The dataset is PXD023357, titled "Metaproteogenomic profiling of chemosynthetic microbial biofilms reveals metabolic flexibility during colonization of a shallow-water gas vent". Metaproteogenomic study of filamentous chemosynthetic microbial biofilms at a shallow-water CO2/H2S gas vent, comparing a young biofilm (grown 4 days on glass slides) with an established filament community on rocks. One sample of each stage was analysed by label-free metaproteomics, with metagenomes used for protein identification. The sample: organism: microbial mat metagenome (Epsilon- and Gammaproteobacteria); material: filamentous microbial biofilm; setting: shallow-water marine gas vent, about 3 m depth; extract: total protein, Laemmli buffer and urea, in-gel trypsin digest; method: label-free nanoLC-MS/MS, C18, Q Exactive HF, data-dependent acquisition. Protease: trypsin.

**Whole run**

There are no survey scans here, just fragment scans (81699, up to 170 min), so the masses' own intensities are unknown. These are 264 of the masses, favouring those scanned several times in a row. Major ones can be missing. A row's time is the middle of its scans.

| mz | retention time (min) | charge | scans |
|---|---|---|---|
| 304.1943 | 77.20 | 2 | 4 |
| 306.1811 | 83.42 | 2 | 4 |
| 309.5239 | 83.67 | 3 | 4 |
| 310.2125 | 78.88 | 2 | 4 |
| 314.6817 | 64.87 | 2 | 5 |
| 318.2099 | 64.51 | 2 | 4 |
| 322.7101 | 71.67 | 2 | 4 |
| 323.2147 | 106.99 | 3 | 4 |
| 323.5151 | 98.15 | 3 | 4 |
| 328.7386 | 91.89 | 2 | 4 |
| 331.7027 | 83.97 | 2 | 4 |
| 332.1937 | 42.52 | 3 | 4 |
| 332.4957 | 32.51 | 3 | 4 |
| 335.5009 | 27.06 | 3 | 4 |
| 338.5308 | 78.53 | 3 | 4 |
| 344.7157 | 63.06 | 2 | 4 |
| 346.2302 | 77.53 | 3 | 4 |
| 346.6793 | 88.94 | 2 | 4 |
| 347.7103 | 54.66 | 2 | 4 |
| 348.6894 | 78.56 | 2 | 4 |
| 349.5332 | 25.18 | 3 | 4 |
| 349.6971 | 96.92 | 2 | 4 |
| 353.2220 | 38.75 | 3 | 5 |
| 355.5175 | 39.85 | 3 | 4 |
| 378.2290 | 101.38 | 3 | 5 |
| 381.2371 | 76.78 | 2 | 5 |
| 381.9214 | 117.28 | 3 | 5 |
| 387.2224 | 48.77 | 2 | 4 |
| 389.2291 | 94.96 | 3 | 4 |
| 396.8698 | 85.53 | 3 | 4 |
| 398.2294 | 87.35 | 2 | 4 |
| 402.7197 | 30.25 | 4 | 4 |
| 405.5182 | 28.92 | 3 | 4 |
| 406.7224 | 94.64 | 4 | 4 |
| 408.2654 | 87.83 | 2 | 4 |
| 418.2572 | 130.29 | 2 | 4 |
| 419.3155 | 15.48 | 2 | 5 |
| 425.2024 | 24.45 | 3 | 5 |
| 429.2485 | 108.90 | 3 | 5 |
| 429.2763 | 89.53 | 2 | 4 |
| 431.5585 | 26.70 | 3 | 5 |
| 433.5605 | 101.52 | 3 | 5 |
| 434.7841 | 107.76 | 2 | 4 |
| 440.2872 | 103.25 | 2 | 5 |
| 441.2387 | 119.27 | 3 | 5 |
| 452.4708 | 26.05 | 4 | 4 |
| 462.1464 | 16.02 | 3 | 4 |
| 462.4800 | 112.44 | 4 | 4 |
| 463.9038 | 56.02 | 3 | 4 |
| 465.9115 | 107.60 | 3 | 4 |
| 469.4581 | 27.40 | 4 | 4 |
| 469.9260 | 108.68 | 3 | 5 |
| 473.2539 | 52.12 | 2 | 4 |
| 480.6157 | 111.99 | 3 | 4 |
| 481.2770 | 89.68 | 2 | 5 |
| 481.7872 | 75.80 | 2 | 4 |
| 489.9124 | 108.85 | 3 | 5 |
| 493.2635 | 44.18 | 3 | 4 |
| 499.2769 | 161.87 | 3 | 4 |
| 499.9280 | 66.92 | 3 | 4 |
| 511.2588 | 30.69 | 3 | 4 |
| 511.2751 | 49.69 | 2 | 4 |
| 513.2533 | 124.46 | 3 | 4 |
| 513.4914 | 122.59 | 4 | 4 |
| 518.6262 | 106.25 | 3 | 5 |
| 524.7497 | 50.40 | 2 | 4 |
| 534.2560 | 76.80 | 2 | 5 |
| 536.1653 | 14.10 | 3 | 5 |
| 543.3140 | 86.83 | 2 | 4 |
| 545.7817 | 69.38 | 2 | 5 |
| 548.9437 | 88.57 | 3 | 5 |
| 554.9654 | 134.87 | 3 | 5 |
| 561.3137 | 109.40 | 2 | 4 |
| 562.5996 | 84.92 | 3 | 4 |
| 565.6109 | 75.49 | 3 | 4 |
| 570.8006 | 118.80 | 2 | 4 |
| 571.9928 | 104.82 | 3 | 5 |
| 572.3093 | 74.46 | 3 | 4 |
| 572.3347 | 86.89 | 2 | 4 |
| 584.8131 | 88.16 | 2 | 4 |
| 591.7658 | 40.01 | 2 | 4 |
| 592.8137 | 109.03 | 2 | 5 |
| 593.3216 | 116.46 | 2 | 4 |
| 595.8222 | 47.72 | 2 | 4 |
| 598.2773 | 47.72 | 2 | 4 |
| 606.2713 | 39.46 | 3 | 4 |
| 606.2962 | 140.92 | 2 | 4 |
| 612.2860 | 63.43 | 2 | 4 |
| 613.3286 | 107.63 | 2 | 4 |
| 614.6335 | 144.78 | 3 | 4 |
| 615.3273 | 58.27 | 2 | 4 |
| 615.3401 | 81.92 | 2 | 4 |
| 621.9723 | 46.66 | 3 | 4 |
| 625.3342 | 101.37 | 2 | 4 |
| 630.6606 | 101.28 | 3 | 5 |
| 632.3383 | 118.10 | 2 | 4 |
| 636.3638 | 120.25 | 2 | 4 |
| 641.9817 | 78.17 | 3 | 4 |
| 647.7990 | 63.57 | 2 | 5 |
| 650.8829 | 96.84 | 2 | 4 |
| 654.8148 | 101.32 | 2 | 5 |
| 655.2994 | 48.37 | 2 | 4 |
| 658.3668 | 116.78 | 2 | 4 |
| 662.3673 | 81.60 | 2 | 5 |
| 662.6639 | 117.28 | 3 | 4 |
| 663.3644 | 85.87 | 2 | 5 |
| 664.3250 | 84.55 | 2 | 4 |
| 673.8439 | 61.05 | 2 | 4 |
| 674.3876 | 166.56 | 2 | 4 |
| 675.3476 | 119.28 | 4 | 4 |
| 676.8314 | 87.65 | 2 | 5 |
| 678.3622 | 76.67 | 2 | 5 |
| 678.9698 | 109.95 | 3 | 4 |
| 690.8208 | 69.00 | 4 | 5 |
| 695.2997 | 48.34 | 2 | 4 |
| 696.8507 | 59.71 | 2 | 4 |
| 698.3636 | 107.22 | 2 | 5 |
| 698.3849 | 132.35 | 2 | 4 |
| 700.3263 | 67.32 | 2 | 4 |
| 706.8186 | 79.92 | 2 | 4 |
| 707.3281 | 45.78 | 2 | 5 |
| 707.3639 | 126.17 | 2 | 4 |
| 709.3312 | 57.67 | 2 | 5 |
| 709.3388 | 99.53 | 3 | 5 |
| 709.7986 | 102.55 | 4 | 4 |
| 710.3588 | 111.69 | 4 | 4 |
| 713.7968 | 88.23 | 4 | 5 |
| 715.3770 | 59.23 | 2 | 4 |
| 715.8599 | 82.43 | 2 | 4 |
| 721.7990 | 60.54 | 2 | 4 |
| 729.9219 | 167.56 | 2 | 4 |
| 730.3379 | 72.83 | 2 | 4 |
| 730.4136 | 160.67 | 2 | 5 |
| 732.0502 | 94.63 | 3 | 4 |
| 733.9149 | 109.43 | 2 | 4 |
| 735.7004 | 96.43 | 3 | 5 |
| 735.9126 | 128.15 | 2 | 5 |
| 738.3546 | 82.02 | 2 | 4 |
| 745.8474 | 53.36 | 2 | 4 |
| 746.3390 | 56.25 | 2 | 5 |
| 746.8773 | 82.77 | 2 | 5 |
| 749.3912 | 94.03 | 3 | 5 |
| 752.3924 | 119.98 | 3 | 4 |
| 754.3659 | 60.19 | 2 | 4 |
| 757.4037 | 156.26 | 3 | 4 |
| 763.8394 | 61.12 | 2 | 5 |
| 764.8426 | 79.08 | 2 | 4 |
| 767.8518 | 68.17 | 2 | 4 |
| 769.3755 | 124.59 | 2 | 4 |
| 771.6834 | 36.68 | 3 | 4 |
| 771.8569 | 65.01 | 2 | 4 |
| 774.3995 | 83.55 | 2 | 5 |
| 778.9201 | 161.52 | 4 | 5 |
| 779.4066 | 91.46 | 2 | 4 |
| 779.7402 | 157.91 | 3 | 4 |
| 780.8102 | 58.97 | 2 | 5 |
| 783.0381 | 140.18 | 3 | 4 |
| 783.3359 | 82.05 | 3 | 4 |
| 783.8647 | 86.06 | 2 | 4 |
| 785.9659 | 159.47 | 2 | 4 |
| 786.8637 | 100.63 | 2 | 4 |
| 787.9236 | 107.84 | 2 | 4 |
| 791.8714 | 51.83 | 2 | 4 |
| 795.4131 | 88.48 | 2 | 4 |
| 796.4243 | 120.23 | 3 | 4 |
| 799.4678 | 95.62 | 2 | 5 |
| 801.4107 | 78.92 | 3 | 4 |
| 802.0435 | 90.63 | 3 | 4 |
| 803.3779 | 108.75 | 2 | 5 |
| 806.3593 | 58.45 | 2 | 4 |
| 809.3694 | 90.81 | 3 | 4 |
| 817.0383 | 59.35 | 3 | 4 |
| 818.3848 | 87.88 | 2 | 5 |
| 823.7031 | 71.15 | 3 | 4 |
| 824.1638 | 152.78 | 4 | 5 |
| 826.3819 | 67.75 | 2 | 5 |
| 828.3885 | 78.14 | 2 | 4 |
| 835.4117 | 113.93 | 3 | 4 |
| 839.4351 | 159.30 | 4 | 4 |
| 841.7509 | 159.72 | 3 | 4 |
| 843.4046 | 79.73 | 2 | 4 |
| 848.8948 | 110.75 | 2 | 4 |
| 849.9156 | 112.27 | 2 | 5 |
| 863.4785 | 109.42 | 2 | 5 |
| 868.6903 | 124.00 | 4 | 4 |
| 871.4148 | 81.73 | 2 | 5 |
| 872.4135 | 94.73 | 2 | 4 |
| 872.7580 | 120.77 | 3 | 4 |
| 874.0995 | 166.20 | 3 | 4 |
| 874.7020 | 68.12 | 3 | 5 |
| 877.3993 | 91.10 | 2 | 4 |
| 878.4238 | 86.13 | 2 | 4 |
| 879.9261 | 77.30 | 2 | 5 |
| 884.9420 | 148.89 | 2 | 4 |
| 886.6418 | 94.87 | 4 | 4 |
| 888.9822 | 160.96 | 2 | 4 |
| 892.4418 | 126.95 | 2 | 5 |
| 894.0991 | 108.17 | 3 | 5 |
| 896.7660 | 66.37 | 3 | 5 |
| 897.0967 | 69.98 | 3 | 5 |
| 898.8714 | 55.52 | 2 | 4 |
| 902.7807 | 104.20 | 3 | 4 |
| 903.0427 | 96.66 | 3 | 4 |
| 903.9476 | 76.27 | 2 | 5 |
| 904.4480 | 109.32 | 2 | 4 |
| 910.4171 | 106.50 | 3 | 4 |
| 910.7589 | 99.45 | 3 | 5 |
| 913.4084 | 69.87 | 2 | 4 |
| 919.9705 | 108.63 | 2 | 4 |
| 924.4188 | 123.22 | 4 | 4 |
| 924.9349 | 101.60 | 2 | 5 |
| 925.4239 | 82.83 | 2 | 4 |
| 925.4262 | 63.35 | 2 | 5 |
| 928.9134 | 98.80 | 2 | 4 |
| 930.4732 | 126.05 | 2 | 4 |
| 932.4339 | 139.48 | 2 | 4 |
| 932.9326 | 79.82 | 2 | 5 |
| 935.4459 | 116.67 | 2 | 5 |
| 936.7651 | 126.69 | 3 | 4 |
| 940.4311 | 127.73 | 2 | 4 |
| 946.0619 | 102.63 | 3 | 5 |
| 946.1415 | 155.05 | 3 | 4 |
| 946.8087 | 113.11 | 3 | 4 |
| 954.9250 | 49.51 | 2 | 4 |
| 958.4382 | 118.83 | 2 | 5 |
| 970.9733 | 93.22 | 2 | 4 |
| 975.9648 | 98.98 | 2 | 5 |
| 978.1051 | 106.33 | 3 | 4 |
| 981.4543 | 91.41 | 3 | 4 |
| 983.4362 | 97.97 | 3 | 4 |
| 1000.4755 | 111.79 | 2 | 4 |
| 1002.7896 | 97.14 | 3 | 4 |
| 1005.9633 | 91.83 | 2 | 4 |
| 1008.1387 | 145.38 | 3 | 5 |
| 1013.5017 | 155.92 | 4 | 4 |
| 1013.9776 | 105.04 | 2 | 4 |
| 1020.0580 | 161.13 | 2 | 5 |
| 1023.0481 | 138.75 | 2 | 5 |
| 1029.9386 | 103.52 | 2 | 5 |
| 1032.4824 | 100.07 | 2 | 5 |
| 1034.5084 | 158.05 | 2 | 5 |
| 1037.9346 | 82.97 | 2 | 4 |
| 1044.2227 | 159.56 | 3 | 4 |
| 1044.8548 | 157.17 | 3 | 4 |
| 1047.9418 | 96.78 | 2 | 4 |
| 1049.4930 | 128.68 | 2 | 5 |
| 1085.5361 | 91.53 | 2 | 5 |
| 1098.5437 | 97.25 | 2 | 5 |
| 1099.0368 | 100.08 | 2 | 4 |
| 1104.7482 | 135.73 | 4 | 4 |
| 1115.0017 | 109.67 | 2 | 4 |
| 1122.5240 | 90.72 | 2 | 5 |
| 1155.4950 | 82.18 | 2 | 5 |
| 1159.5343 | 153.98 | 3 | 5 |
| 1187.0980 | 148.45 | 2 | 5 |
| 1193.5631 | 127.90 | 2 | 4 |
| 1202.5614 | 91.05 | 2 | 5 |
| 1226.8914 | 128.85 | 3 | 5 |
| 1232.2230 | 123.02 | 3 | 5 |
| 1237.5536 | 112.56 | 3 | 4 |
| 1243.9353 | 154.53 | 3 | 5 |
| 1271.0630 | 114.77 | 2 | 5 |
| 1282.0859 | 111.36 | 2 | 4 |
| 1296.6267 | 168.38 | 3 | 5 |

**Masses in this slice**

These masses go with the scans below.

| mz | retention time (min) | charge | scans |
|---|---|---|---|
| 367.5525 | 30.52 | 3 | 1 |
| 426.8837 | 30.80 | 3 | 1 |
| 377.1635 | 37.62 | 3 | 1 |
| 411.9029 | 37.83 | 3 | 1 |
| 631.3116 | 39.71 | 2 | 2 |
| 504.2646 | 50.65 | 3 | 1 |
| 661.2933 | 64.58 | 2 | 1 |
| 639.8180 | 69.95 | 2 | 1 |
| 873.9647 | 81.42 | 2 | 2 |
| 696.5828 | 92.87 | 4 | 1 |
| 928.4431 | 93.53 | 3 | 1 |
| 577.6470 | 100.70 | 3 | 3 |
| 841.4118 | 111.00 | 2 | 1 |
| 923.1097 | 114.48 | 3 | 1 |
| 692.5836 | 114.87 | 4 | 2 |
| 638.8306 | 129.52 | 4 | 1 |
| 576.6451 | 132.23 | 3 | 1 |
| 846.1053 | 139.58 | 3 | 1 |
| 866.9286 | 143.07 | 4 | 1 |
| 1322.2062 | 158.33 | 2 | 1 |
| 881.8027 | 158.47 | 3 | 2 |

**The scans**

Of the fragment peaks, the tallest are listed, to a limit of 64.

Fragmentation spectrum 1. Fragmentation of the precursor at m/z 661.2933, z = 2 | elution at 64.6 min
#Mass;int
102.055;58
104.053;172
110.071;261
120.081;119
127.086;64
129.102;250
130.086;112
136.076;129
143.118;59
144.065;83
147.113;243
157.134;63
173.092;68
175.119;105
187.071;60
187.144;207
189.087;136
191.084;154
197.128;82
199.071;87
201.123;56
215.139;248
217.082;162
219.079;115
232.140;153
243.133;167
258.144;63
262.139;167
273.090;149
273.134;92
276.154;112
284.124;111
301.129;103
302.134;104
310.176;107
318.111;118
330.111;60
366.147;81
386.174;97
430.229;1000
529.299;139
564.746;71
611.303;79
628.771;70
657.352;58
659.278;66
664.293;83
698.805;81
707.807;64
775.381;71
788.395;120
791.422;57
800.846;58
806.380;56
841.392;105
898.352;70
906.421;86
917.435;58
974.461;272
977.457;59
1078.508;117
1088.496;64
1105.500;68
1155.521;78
Candidate: DTMGEMQVPADK (prob. 99%)
Peak annotations:
m/z 102.055: imm. E
m/z 104.053: imm. M
m/z 129.102: y1-H2O
m/z 130.086: y1-NH3
m/z 147.113: y1
m/z 189.087: a2
m/z 199.071: b2-H2O
m/z 217.082: b2
m/z 262.139: y2
m/z 284.124: int PAD
m/z 318.111: int MGE
m/z 330.111: b3-H2O
m/z 430.229: y4
m/z 529.299: y5
m/z 657.352: y6
m/z 788.395: y7
m/z 917.435: y8
m/z 974.461: y9
m/z 1105.500: y10

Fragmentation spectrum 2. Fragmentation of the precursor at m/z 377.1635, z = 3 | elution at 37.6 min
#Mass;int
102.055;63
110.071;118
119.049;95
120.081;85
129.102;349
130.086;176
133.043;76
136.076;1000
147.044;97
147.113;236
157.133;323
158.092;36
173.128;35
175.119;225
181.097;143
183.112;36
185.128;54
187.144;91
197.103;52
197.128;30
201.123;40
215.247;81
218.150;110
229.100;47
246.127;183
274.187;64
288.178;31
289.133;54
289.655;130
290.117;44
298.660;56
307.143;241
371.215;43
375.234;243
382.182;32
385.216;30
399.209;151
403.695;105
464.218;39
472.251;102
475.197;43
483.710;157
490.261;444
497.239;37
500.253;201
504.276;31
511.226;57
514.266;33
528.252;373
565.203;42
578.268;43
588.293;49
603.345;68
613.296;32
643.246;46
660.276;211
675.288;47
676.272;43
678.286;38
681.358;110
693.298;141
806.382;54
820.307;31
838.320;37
Candidate: YC[Carbamidomethyl]LDRDC[Carbamidomethyl]K (prob. 80%) or YC[Carbamidomethyl]IDRDC[Carbamidomethyl]K (prob. 20%)
Leucine and isoleucine cannot be told apart here.
Peak annotations (top candidate):
m/z 129.102: y1-H2O
m/z 130.086: y1-NH3
m/z 133.043: imm. C(cam)
m/z 136.076: imm. Y
m/z 147.113: y1
m/z 289.133: y2-H2O
m/z 290.117: y2-NH3
m/z 307.143: y2
m/z 403.695: y6++
m/z 475.197: y7-NH3++
m/z 483.710: y7++
m/z 578.268: y4
m/z 675.288: y5-H2O
m/z 676.272: y5-NH3
m/z 693.298: y5
m/z 806.382: y6

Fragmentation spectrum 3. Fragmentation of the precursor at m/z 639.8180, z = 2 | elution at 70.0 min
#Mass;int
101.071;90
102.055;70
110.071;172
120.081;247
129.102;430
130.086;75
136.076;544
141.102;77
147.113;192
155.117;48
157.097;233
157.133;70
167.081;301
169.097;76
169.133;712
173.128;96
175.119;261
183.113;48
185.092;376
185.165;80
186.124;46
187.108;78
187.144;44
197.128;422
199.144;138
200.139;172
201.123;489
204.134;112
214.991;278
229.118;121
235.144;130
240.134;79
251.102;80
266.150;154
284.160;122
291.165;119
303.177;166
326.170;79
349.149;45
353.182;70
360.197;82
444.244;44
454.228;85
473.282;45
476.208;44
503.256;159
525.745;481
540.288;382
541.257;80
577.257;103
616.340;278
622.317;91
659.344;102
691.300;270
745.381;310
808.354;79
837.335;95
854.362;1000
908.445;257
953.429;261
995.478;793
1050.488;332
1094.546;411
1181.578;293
Candidate: PSVSYELAEQR (prob. 99%)
Peak annotations:
m/z 101.071: imm. Q
m/z 102.055: imm. E
m/z 136.076: imm. Y
m/z 157.097: a2
m/z 167.081: b2-H2O
m/z 175.119: y1
m/z 185.092: b2
m/z 266.150: b3-H2O
m/z 284.160: b3
m/z 303.177: y2
m/z 353.182: b4-H2O
m/z 503.256: y4
m/z 616.340: y5
m/z 745.381: y6
m/z 908.445: y7
m/z 995.478: y8
m/z 1094.546: y9
m/z 1181.578: y10

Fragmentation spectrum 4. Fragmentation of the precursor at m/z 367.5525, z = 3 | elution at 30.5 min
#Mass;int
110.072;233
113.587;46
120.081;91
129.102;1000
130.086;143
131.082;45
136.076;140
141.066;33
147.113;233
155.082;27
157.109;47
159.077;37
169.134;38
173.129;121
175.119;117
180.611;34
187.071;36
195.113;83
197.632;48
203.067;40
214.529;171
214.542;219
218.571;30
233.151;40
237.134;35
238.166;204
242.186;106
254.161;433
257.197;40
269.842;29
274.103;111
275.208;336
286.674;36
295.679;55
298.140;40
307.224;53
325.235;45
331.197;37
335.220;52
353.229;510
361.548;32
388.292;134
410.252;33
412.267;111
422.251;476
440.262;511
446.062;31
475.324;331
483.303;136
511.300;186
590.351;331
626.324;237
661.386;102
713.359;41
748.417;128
Candidate: RPVSADSLKK (prob. 99%)
Peak annotations:
m/z 129.102: y1-H2O
m/z 130.086: y1-NH3
m/z 131.082: int SA-CO
m/z 141.066: int SA-H2O
m/z 147.113: y1
m/z 159.077: int SA
m/z 187.071: int AD
m/z 203.067: int DS
m/z 237.134: b2-NH3
m/z 238.166: y4++
m/z 242.186: int LK
m/z 254.161: b2
m/z 257.197: y2-H2O
m/z 274.103: int SAD
m/z 275.208: y2
m/z 286.674: y5-H2O++
m/z 295.679: y5++
m/z 325.235: a3
m/z 331.197: y6++
m/z 335.220: b3-H2O
m/z 353.229: b3
m/z 361.548: precursor-H2O+++
m/z 388.292: y3
m/z 412.267: a4
m/z 422.251: b4-H2O
m/z 440.262: b4
m/z 475.324: y4
m/z 483.303: a5
m/z 511.300: b5
m/z 590.351: y5
m/z 626.324: b6
m/z 661.386: y6
m/z 713.359: b7
m/z 748.417: y7

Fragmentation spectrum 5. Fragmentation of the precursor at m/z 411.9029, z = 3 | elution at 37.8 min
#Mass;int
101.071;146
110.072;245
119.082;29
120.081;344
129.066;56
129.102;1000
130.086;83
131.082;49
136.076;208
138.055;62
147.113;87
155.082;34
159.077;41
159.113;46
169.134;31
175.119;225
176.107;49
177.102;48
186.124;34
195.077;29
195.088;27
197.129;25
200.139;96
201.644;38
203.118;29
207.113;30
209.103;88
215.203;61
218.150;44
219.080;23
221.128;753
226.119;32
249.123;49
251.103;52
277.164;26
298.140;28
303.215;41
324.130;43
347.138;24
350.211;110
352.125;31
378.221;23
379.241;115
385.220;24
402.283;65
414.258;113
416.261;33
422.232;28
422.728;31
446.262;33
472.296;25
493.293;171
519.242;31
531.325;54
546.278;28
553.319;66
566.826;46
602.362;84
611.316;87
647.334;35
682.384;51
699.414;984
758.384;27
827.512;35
Candidate: TFSAKPAEVKR (prob. 99%)
Peak annotations:
m/z 120.081: imm. F
m/z 131.082: int SA-CO
m/z 159.077: int SA
m/z 175.119: y1
m/z 200.139: int AK
m/z 201.644: y3++
m/z 221.128: a2
m/z 249.123: b2
m/z 298.140: int PAE
m/z 303.215: y2
m/z 350.211: y6++
m/z 378.221: y10+++
m/z 402.283: y3
m/z 414.258: y7++
m/z 493.293: y9++
m/z 531.325: y4
m/z 566.826: y10++
m/z 602.362: y5
m/z 682.384: y6-NH3
m/z 699.414: y6
m/z 827.512: y7

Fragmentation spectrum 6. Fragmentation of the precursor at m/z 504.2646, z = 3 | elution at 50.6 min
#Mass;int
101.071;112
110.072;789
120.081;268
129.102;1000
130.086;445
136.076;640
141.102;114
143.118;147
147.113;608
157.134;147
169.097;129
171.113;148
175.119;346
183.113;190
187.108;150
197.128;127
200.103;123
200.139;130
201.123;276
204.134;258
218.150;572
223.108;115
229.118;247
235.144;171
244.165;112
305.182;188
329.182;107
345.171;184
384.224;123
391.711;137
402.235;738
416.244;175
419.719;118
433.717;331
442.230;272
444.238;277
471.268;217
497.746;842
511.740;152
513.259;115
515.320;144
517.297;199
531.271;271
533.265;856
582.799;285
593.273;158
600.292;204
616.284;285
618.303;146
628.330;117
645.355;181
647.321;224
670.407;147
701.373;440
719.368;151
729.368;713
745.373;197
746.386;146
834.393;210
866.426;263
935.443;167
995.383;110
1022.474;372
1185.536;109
Candidate: RWSEGLHQAVEAK (prob. 99%)
Peak annotations:
m/z 101.071: imm. Q
m/z 110.072: imm. H
m/z 129.102: y1-H2O
m/z 130.086: y1-NH3
m/z 143.118: int GL-CO
m/z 147.113: y1
m/z 171.113: int GL
m/z 200.103: int QA
m/z 200.139: y2-H2O
m/z 201.123: y2-NH3
m/z 218.150: y2
m/z 229.118: int VE
m/z 329.182: y3-H2O
m/z 391.711: y7++
m/z 433.717: b7++
m/z 497.746: b8++
m/z 517.297: y5
m/z 533.265: b9++
m/z 582.799: b10++
m/z 616.284: b5
m/z 628.330: y6-NH3
m/z 645.355: y6
m/z 647.321: b11++
m/z 701.373: a6
m/z 729.368: b6
m/z 866.426: b7

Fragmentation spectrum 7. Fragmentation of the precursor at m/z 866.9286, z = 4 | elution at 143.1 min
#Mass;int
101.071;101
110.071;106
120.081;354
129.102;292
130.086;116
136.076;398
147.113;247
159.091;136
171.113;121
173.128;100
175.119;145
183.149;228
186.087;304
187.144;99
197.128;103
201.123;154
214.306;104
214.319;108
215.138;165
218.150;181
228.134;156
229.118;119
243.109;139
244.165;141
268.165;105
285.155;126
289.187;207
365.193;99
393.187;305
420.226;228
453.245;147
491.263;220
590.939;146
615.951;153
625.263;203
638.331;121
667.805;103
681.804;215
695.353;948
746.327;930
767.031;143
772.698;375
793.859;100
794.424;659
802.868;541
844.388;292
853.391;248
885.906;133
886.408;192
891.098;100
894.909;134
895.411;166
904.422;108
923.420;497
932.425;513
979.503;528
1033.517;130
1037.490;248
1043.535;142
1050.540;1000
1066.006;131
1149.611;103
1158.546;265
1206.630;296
Candidate: TPGHPEYGHTDGVEITTGPLGQGIANAVGFAMAAK (prob. 90%)
Peak annotations:
m/z 101.071: imm. Q
m/z 110.071: imm. H
m/z 120.081: imm. F
m/z 129.102: y1-H2O
m/z 130.086: y1-NH3
m/z 136.076: imm. Y
m/z 147.113: y1
m/z 171.113: a2
m/z 186.087: int GQ
m/z 187.144: int IT-CO
m/z 197.128: int IT-H2O
m/z 201.123: y2-NH3
m/z 215.138: int IT
m/z 218.150: y2
m/z 228.134: a3
m/z 229.118: int VE
m/z 243.109: int GQG
m/z 268.165: int GPL
m/z 285.155: int NAV
m/z 289.187: y3
m/z 365.193: a4
m/z 393.187: b4
m/z 420.226: y4
m/z 453.245: int PLGQG
m/z 491.263: y5
m/z 625.263: b12++
m/z 638.331: y6
m/z 695.353: y7
m/z 794.424: y8
m/z 891.098: b27+++
m/z 979.503: y10
m/z 1033.517: y11-NH3
m/z 1050.540: y11

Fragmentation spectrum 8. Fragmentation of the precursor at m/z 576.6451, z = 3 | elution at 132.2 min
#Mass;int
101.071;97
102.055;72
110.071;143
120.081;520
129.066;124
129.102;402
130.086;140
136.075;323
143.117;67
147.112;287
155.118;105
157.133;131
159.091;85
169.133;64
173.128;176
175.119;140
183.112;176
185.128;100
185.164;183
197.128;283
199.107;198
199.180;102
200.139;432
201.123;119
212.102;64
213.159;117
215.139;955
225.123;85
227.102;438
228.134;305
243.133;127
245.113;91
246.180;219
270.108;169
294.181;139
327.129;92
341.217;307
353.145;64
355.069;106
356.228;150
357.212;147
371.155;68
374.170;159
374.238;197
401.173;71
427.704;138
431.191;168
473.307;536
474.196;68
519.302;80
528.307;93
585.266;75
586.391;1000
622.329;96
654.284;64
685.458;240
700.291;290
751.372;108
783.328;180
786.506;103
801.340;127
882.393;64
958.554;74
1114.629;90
Candidate: no peptide assigned

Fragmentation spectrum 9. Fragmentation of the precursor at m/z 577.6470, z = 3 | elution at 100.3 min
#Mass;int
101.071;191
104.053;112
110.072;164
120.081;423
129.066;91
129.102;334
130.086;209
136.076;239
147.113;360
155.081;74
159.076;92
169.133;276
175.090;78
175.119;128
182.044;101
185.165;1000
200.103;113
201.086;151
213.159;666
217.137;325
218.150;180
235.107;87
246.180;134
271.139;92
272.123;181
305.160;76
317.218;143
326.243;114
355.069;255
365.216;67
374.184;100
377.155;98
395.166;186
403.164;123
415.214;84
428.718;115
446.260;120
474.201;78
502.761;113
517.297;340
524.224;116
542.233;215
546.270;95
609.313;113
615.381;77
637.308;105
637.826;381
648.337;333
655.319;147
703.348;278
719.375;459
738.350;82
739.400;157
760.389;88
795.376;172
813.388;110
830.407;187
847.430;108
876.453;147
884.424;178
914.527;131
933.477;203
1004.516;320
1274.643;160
Candidate: LVIMGGGVAGHTTATFAK (prob. 99%)
Peak annotations:
m/z 101.071: int AG-CO
m/z 104.053: imm. M
m/z 110.072: imm. H
m/z 120.081: imm. F
m/z 129.066: int AG
m/z 129.102: y1-H2O
m/z 130.086: y1-NH3
m/z 147.113: y1
m/z 185.165: a2
m/z 213.159: b2
m/z 218.150: y2
m/z 271.139: int GGGV
m/z 326.243: b3
m/z 365.216: y3
m/z 502.761: y10++
m/z 609.313: y13++
m/z 637.826: y14++
m/z 703.348: y15++
m/z 739.400: y7
m/z 876.453: y8
m/z 933.477: y9
m/z 1004.516: y10
m/z 1274.643: y14
Probable second peptide in the scan: EQHFITGAQAMAEAVK (3+, m/z 577.62): y2 246.180, y3 317.218, b3 395.166, y4 446.260, y5 517.297, b4 542.233, y6 648.337, b5 655.319, y7 719.375, b7 813.388, y8 847.430, b8 884.424

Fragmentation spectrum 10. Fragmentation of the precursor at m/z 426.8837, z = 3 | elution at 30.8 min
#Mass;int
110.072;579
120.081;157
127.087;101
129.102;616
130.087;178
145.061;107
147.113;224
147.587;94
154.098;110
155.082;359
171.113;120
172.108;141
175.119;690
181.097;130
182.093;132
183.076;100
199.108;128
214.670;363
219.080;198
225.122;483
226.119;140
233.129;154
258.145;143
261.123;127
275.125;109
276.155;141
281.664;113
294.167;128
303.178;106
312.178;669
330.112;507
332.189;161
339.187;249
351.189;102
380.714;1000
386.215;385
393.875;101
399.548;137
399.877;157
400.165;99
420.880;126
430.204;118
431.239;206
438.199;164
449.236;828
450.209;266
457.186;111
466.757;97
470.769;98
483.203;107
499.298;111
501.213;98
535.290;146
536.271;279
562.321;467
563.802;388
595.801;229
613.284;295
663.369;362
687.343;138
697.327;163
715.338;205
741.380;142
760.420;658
Candidate: QAM[Oxidation]ATPTLHHR (prob. 99%)
Peak annotations:
m/z 110.072: imm. H
m/z 171.113: int TP-CO
m/z 172.108: a2
m/z 175.119: y1
m/z 181.097: int TP-H2O
m/z 182.093: b2-H2O
m/z 183.076: b2-NH3
m/z 199.108: int TP
m/z 219.080: int AM[Oxidation]
m/z 225.122: y3++
m/z 275.125: int HH
m/z 281.664: y4++
m/z 294.167: y2-H2O
m/z 312.178: y2
m/z 330.112: b3-NH3
m/z 332.189: y5++
m/z 380.714: y6++
m/z 400.165: b4-H2O
m/z 420.880: precursor-H2O+++
m/z 431.239: y7++
m/z 449.236: y3
m/z 466.757: y8++
m/z 501.213: b5-H2O
m/z 562.321: y4
m/z 663.369: y5
m/z 760.420: y6

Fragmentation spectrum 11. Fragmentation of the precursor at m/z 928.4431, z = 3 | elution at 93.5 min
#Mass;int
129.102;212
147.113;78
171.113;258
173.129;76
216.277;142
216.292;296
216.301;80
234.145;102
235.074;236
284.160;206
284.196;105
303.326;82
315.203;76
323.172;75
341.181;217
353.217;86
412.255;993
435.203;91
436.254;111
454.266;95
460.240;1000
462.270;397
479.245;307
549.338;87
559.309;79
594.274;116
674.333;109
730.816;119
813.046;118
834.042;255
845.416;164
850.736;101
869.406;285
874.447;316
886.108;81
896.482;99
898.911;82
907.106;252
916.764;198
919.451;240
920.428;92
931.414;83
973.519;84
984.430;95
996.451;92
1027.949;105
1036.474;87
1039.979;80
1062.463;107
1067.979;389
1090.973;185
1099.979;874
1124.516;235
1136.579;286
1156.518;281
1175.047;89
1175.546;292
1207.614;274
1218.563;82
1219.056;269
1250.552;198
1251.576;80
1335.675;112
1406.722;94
Candidate: none found

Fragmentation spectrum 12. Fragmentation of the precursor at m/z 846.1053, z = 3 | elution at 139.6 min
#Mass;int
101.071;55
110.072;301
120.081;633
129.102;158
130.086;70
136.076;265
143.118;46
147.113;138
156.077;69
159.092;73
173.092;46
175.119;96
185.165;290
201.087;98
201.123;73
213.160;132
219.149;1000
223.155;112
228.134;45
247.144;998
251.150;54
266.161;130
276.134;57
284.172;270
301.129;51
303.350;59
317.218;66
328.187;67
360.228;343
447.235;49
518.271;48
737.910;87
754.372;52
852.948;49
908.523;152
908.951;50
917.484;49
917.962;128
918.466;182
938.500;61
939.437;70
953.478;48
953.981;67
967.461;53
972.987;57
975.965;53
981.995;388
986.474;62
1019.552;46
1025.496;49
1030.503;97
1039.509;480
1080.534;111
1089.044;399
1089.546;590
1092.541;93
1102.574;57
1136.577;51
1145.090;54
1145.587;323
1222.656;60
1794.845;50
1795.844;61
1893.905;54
Candidate: FVIVDGAMNDLLRPSLYNAYHK (prob. 99%)
Peak annotations:
m/z 110.072: imm. H
m/z 120.081: imm. F
m/z 129.102: y1-H2O
m/z 130.086: y1-NH3
m/z 136.076: imm. Y
m/z 147.113: y1
m/z 185.165: int VI-CO
m/z 201.123: int SL
m/z 213.160: int VI
m/z 219.149: a2
m/z 247.144: b2
m/z 266.161: y2-H2O
m/z 284.172: y2
m/z 301.129: int YH
m/z 328.187: int IVD
m/z 360.228: b3
m/z 447.235: y3
m/z 518.271: y4
m/z 737.910: y12++
m/z 908.951: y15-H2O++
m/z 917.962: y15++
m/z 918.466: y15++ M+1
m/z 953.478: y16++
m/z 953.981: y16++ M+1
m/z 972.987: y17-H2O++
m/z 981.995: y17++
m/z 1030.503: y18-H2O++
m/z 1039.509: y18++
m/z 1080.534: y19-NH3++
m/z 1089.044: y19++
m/z 1089.546: y19++ M+1
m/z 1092.541: y9
m/z 1136.577: y20-H2O++
m/z 1145.587: y20++

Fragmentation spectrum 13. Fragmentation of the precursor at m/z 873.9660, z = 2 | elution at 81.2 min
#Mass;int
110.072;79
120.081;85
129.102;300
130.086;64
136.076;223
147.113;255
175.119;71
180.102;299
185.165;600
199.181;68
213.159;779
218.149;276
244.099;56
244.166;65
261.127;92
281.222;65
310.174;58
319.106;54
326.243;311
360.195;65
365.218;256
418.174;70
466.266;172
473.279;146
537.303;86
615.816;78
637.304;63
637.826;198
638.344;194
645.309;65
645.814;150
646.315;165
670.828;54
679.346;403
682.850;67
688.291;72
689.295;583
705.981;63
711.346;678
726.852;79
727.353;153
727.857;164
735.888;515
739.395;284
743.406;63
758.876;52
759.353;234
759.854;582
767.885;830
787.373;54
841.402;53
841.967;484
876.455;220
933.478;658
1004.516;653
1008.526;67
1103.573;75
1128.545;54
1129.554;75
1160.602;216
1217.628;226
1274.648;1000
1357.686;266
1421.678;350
Compared with scan 9, this peptide measures about 16.00 Da heavier. The peaks in common include that scan's y2, y3, y7, y8, y9, y10, y14 and y14++. Moved by the same mass, divided by the ion's charge: that scan's y15++ to 711.346.
Candidate: LVIM[Oxidation]GGGVAGHTTATFAK (prob. 99%)
Peak annotations:
m/z 110.072: imm. H
m/z 120.081: imm. F
m/z 129.102: y1-H2O
m/z 130.086: y1-NH3
m/z 147.113: y1
m/z 185.165: a2
m/z 213.159: b2
m/z 218.149: y2
m/z 261.127: int IM[Oxidation]
m/z 319.106: int M[Oxidation]GGG
m/z 326.243: b3
m/z 360.195: int VIM[Oxidation]
m/z 365.218: y3
m/z 466.266: y4
m/z 473.279: b4
m/z 537.303: y5
m/z 637.826: y14++
m/z 638.344: y6
m/z 679.346: y15-CH4SO++
m/z 682.850: b15-H2O++
m/z 711.346: y15++
m/z 735.888: y16-CH4SO++
m/z 739.395: y7
m/z 743.406: b8
m/z 758.876: y16-H2O++
m/z 767.885: y16++
m/z 841.967: precursor-CH4SO++
m/z 876.455: y8
m/z 933.478: y9
m/z 1004.516: y10
m/z 1008.526: b11
m/z 1103.573: y11
m/z 1160.602: y12
m/z 1217.628: y13
m/z 1274.648: y14
m/z 1357.686: y15-CH4SO
m/z 1421.678: y15

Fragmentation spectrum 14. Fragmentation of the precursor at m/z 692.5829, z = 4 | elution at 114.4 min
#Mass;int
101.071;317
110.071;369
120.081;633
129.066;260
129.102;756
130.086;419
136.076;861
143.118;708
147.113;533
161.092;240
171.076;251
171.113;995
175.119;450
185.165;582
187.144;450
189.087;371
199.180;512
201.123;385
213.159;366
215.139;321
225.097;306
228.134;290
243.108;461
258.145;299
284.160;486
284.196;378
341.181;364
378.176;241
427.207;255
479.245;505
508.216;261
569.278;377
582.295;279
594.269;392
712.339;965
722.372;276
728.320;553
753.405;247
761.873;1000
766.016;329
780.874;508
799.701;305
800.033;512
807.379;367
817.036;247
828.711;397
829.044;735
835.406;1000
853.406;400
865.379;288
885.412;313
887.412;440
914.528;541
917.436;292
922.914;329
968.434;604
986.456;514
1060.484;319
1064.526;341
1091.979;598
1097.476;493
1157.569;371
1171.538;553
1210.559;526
Candidate: unknown

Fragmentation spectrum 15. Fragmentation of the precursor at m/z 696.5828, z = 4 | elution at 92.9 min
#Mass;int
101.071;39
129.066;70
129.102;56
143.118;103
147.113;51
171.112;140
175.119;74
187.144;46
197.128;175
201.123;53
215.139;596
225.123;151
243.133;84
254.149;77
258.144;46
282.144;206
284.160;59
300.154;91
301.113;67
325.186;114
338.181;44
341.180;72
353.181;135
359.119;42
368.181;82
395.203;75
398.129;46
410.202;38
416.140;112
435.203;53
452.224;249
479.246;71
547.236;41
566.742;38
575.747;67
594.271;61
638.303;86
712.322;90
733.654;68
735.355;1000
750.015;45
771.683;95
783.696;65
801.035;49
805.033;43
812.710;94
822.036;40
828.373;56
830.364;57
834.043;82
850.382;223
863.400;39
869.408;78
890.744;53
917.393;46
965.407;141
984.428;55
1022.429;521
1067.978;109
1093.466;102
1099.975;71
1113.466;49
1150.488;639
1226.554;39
Candidate: none found

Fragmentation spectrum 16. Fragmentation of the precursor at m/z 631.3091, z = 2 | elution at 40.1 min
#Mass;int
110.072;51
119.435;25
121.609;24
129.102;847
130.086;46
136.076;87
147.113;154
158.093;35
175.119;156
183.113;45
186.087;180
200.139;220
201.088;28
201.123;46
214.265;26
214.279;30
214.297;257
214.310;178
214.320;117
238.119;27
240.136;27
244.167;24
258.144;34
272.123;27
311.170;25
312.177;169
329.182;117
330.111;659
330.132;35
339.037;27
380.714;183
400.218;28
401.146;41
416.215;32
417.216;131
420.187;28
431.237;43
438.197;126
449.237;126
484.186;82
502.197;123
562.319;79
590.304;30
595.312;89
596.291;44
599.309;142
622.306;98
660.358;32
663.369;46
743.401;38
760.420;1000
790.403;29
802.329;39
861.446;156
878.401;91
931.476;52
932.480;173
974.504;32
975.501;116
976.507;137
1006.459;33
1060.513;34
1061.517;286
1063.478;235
Against scan 10, the neutral mass is about 17.03 Da lighter. Recurring here: that scan's y1, y2, y3, y4, y5, y6, y6++ and y7++.
Candidate: [Gln->pyro-Glu]-QAM[Oxidation]ATPTLHHR (prob. 99%)
Peak annotations:
m/z 110.072: imm. H
m/z 158.093: y1-NH3
m/z 175.119: y1
m/z 312.177: y2
m/z 330.111: b3
m/z 380.714: y6++
m/z 401.146: b4
m/z 431.237: y7++
m/z 438.197: b5-CH4SO
m/z 449.237: y3
m/z 484.186: b5-H2O
m/z 502.197: b5
m/z 562.319: y4
m/z 599.309: precursor-CH4SO++
m/z 622.306: precursor-H2O++
m/z 663.369: y5
m/z 743.401: y6-NH3
m/z 760.420: y6
m/z 1061.517: y9-H2O

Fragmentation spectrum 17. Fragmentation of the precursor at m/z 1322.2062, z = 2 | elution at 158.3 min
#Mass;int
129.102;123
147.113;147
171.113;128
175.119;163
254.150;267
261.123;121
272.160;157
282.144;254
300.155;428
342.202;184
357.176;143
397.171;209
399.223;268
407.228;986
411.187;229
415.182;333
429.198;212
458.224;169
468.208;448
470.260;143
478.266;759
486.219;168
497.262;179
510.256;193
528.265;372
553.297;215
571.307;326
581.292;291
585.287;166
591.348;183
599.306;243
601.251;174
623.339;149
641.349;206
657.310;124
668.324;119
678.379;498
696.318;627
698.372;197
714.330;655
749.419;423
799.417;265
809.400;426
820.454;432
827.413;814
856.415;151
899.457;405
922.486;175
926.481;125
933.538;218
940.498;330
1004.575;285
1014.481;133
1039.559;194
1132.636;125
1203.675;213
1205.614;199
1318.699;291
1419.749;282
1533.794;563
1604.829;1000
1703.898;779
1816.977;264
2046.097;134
Candidate: EGIEGIDLIVANTDAQALAASIAPYK (prob. 90%)
Peak annotations:
m/z 129.102: y1-H2O
m/z 147.113: y1
m/z 171.113: int GI
m/z 261.123: int PY
m/z 272.160: a3
m/z 282.144: b3-H2O
m/z 300.155: b3
m/z 342.202: int IDL
m/z 357.176: int GIEG
m/z 399.223: int GIDL
m/z 407.228: y3
m/z 411.187: b4-H2O
m/z 415.182: int EGID
m/z 429.198: b4
m/z 458.224: a5
m/z 468.208: b5-H2O
m/z 478.266: y4
m/z 486.219: b5
m/z 571.307: a6
m/z 581.292: b6-H2O
m/z 591.348: y5
m/z 599.306: b6
m/z 678.379: y6
m/z 696.318: b7-H2O
m/z 714.330: b7
m/z 749.419: y7
m/z 799.417: a8
m/z 809.400: b8-H2O
m/z 820.454: y8
m/z 827.413: b8
m/z 922.486: b9-H2O
m/z 933.538: y9
m/z 940.498: b9
m/z 1004.575: y10
m/z 1039.559: b10
m/z 1132.636: y11
m/z 1203.675: y12
m/z 1318.699: y13
m/z 1419.749: y14
m/z 1533.794: y15
m/z 1604.829: y16
m/z 1703.898: y17
m/z 1816.977: y18

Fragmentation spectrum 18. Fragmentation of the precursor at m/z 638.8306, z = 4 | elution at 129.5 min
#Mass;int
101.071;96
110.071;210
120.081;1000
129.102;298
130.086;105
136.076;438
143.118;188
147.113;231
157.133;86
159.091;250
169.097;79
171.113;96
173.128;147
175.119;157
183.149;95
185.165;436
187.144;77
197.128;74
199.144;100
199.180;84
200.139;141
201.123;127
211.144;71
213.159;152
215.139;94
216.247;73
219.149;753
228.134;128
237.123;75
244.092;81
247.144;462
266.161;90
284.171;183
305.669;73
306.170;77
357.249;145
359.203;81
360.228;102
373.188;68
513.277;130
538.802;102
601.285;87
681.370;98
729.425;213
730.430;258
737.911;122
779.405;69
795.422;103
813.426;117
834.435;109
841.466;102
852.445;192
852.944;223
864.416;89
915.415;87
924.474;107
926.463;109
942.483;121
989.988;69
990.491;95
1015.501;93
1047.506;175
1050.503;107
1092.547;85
Compared with scan 12, the neutral mass is about 16.00 Da heavier. Shared peaks include that scan's b2, b3, y1, y2, y9 and y12++. Shifted by that mass, divided by the ion's charge: scan 12's y17++ to 989.988, y18++ to 1047.506.
Candidate: FVIVDGAM[Oxidation]NDLLRPSLYNAYHK (prob. 99%)
Peak annotations:
m/z 110.071: imm. H
m/z 120.081: imm. F
m/z 129.102: y1-H2O
m/z 130.086: y1-NH3
m/z 136.076: imm. Y
m/z 147.113: y1
m/z 173.128: int SL-CO
m/z 185.165: int VI-CO
m/z 201.123: int SL
m/z 213.159: int VI
m/z 219.149: a2
m/z 244.092: int DGA
m/z 247.144: b2
m/z 266.161: y2-H2O
m/z 284.171: y2
m/z 360.228: b3
m/z 681.370: y11++
m/z 737.911: y12++
m/z 779.405: b14++
m/z 795.422: y13++
m/z 852.445: y14++
m/z 852.944: y14++ M+1
m/z 989.988: y17++
m/z 990.491: y17++ M+1
m/z 1015.501: y18-CH4SO++
m/z 1047.506: y18++
m/z 1092.547: y9

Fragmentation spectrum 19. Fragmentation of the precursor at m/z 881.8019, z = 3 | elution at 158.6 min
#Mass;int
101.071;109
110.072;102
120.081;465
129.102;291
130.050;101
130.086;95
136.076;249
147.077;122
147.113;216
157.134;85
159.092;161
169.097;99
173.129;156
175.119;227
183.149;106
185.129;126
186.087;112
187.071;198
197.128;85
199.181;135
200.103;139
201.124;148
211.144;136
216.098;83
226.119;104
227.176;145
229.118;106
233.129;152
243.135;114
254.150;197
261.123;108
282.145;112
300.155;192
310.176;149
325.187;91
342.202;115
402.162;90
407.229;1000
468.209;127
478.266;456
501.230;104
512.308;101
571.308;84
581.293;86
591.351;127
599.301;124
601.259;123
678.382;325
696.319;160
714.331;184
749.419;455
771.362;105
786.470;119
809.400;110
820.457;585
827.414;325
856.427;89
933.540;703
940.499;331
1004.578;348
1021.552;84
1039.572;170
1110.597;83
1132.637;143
The same neutral mass as scan 17, in a different charge state and at about the same time. Shared peaks include scan 17's y4, y5, y6, y7, y8, y9, y10 and y11.
Candidate: EGIEGIDLIVANTDAQALAASIAPYK (prob. 99%)
Peak annotations:
m/z 101.071: imm. Q
m/z 129.102: y1-H2O
m/z 130.086: y1-NH3
m/z 136.076: imm. Y
m/z 147.077: y2-NH3++
m/z 147.113: y1
m/z 157.134: int AL-CO
m/z 169.097: int AP
m/z 173.129: int SI-CO
m/z 185.129: int AL
m/z 186.087: int AN
m/z 187.071: b2
m/z 199.181: int LI-CO
m/z 200.103: int AQ
m/z 201.124: int SI
m/z 216.098: int NT
m/z 227.176: int LI
m/z 229.118: int ID
m/z 233.129: int PY-CO
m/z 243.135: int IE
m/z 261.123: int PY
m/z 282.145: b3-H2O
m/z 300.155: b3
m/z 310.176: y2
m/z 342.202: int IDL
m/z 402.162: int ANTD
m/z 407.229: y3
m/z 468.209: b5-H2O
m/z 478.266: y4
m/z 571.308: a6
m/z 581.293: b6-H2O
m/z 591.351: y5
m/z 599.301: b6
m/z 678.382: y6
m/z 696.319: b7-H2O
m/z 714.331: b7
m/z 749.419: y7
m/z 809.400: b8-H2O
m/z 820.457: y8
m/z 827.414: b8
m/z 933.540: y9
m/z 940.499: b9
m/z 1004.578: y10
m/z 1021.552: b10-H2O
m/z 1039.572: b10
m/z 1110.597: b11
m/z 1132.637: y11

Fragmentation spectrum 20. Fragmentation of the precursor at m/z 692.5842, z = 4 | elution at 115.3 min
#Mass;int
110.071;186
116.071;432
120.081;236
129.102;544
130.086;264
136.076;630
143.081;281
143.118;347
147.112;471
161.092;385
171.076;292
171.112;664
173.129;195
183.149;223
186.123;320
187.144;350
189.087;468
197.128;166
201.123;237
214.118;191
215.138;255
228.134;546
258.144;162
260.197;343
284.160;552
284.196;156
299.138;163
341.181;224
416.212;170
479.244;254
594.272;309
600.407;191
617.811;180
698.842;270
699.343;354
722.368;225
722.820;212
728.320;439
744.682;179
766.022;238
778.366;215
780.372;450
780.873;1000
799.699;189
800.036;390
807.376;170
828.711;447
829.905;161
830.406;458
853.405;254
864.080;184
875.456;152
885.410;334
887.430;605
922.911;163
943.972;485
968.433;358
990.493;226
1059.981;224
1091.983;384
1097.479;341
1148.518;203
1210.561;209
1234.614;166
Candidate: unidentified

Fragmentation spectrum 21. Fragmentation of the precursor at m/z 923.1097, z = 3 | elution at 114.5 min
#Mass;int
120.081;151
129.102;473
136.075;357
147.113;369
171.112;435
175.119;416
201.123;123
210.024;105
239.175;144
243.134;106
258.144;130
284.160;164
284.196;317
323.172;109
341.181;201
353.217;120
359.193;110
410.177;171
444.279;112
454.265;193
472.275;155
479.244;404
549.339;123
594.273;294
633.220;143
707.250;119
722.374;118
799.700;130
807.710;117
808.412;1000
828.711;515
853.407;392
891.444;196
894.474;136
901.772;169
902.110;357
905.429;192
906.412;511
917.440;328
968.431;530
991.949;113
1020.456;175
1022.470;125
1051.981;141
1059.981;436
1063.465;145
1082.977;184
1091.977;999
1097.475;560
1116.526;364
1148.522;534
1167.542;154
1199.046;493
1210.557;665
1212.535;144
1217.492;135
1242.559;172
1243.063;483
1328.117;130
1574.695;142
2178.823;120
Candidate: unknown

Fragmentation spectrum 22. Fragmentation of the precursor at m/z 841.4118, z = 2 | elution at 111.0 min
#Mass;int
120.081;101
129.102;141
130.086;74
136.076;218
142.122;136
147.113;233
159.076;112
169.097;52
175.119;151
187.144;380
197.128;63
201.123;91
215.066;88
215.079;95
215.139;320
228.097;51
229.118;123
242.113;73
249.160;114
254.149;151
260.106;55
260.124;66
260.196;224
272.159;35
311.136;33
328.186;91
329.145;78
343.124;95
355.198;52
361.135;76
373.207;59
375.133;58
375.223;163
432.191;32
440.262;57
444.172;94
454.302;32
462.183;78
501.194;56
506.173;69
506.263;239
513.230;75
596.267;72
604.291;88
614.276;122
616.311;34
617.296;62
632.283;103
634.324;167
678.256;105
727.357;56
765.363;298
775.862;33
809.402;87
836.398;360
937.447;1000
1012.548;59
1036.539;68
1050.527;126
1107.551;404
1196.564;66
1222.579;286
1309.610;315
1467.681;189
Candidate: ITGTSDGITAMQMDIK (prob. 99%)
Peak annotations:
m/z 129.102: y1-H2O
m/z 130.086: y1-NH3
m/z 147.113: y1
m/z 159.076: int TG
m/z 187.144: a2
m/z 197.128: b2-H2O
m/z 201.123: int DI-CO
m/z 215.139: b2
m/z 229.118: int DI
m/z 242.113: int TGT-H2O
m/z 254.149: b3-H2O
m/z 260.106: int MQ
m/z 260.124: int TGT
m/z 260.196: y2
m/z 272.159: b3
m/z 355.198: b4-H2O
m/z 361.135: int GTSD
m/z 373.207: b4
m/z 375.133: int QMD
m/z 375.223: y3
m/z 432.191: int TAMQ
m/z 462.183: int AMQM
m/z 506.173: int MQMD
m/z 506.263: y4
m/z 604.291: a7
m/z 614.276: b7-H2O
m/z 616.311: y5-H2O
m/z 617.296: y5-NH3
m/z 632.283: b7
m/z 634.324: y5
m/z 727.357: b8-H2O
m/z 765.363: y6
m/z 775.862: y15-H2O++
m/z 836.398: y7
m/z 937.447: y8
m/z 1050.527: y9
m/z 1107.551: y10
m/z 1222.579: y11
m/z 1309.610: y12
m/z 1467.681: y14

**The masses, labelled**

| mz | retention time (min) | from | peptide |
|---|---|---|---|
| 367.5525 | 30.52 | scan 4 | RPVSADSLKK |
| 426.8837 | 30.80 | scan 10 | QAM[Oxidation]ATPTLHHR |
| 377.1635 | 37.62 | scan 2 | YC[Carbamidomethyl]LDRDC[Carbamidomethyl]K (I or L uncertain) |
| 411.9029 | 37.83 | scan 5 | TFSAKPAEVKR |
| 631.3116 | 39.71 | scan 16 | [Gln->pyro-Glu]-QAM[Oxidation]ATPTLHHR |
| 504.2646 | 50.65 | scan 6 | RWSEGLHQAVEAK |
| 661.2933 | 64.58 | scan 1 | DTMGEMQVPADK |
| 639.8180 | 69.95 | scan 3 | PSVSYELAEQR |
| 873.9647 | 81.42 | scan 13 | LVIM[Oxidation]GGGVAGHTTATFAK |
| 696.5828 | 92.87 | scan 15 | unknown |
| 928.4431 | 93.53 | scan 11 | unknown |
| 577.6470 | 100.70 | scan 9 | LVIMGGGVAGHTTATFAK |
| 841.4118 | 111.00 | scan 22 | ITGTSDGITAMQMDIK |
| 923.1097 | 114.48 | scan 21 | unknown |
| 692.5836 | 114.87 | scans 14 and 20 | unknown |
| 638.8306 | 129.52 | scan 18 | FVIVDGAM[Oxidation]NDLLRPSLYNAYHK |
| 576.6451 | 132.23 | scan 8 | unknown |
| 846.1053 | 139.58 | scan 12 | FVIVDGAMNDLLRPSLYNAYHK |
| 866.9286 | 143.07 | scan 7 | TPGHPEYGHTDGVEITTGPLGQGIANAVGFAMAAK |
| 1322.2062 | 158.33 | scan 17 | EGIEGIDLIVANTDAQALAASIAPYK |
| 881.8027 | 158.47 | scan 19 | EGIEGIDLIVANTDAQALAASIAPYK |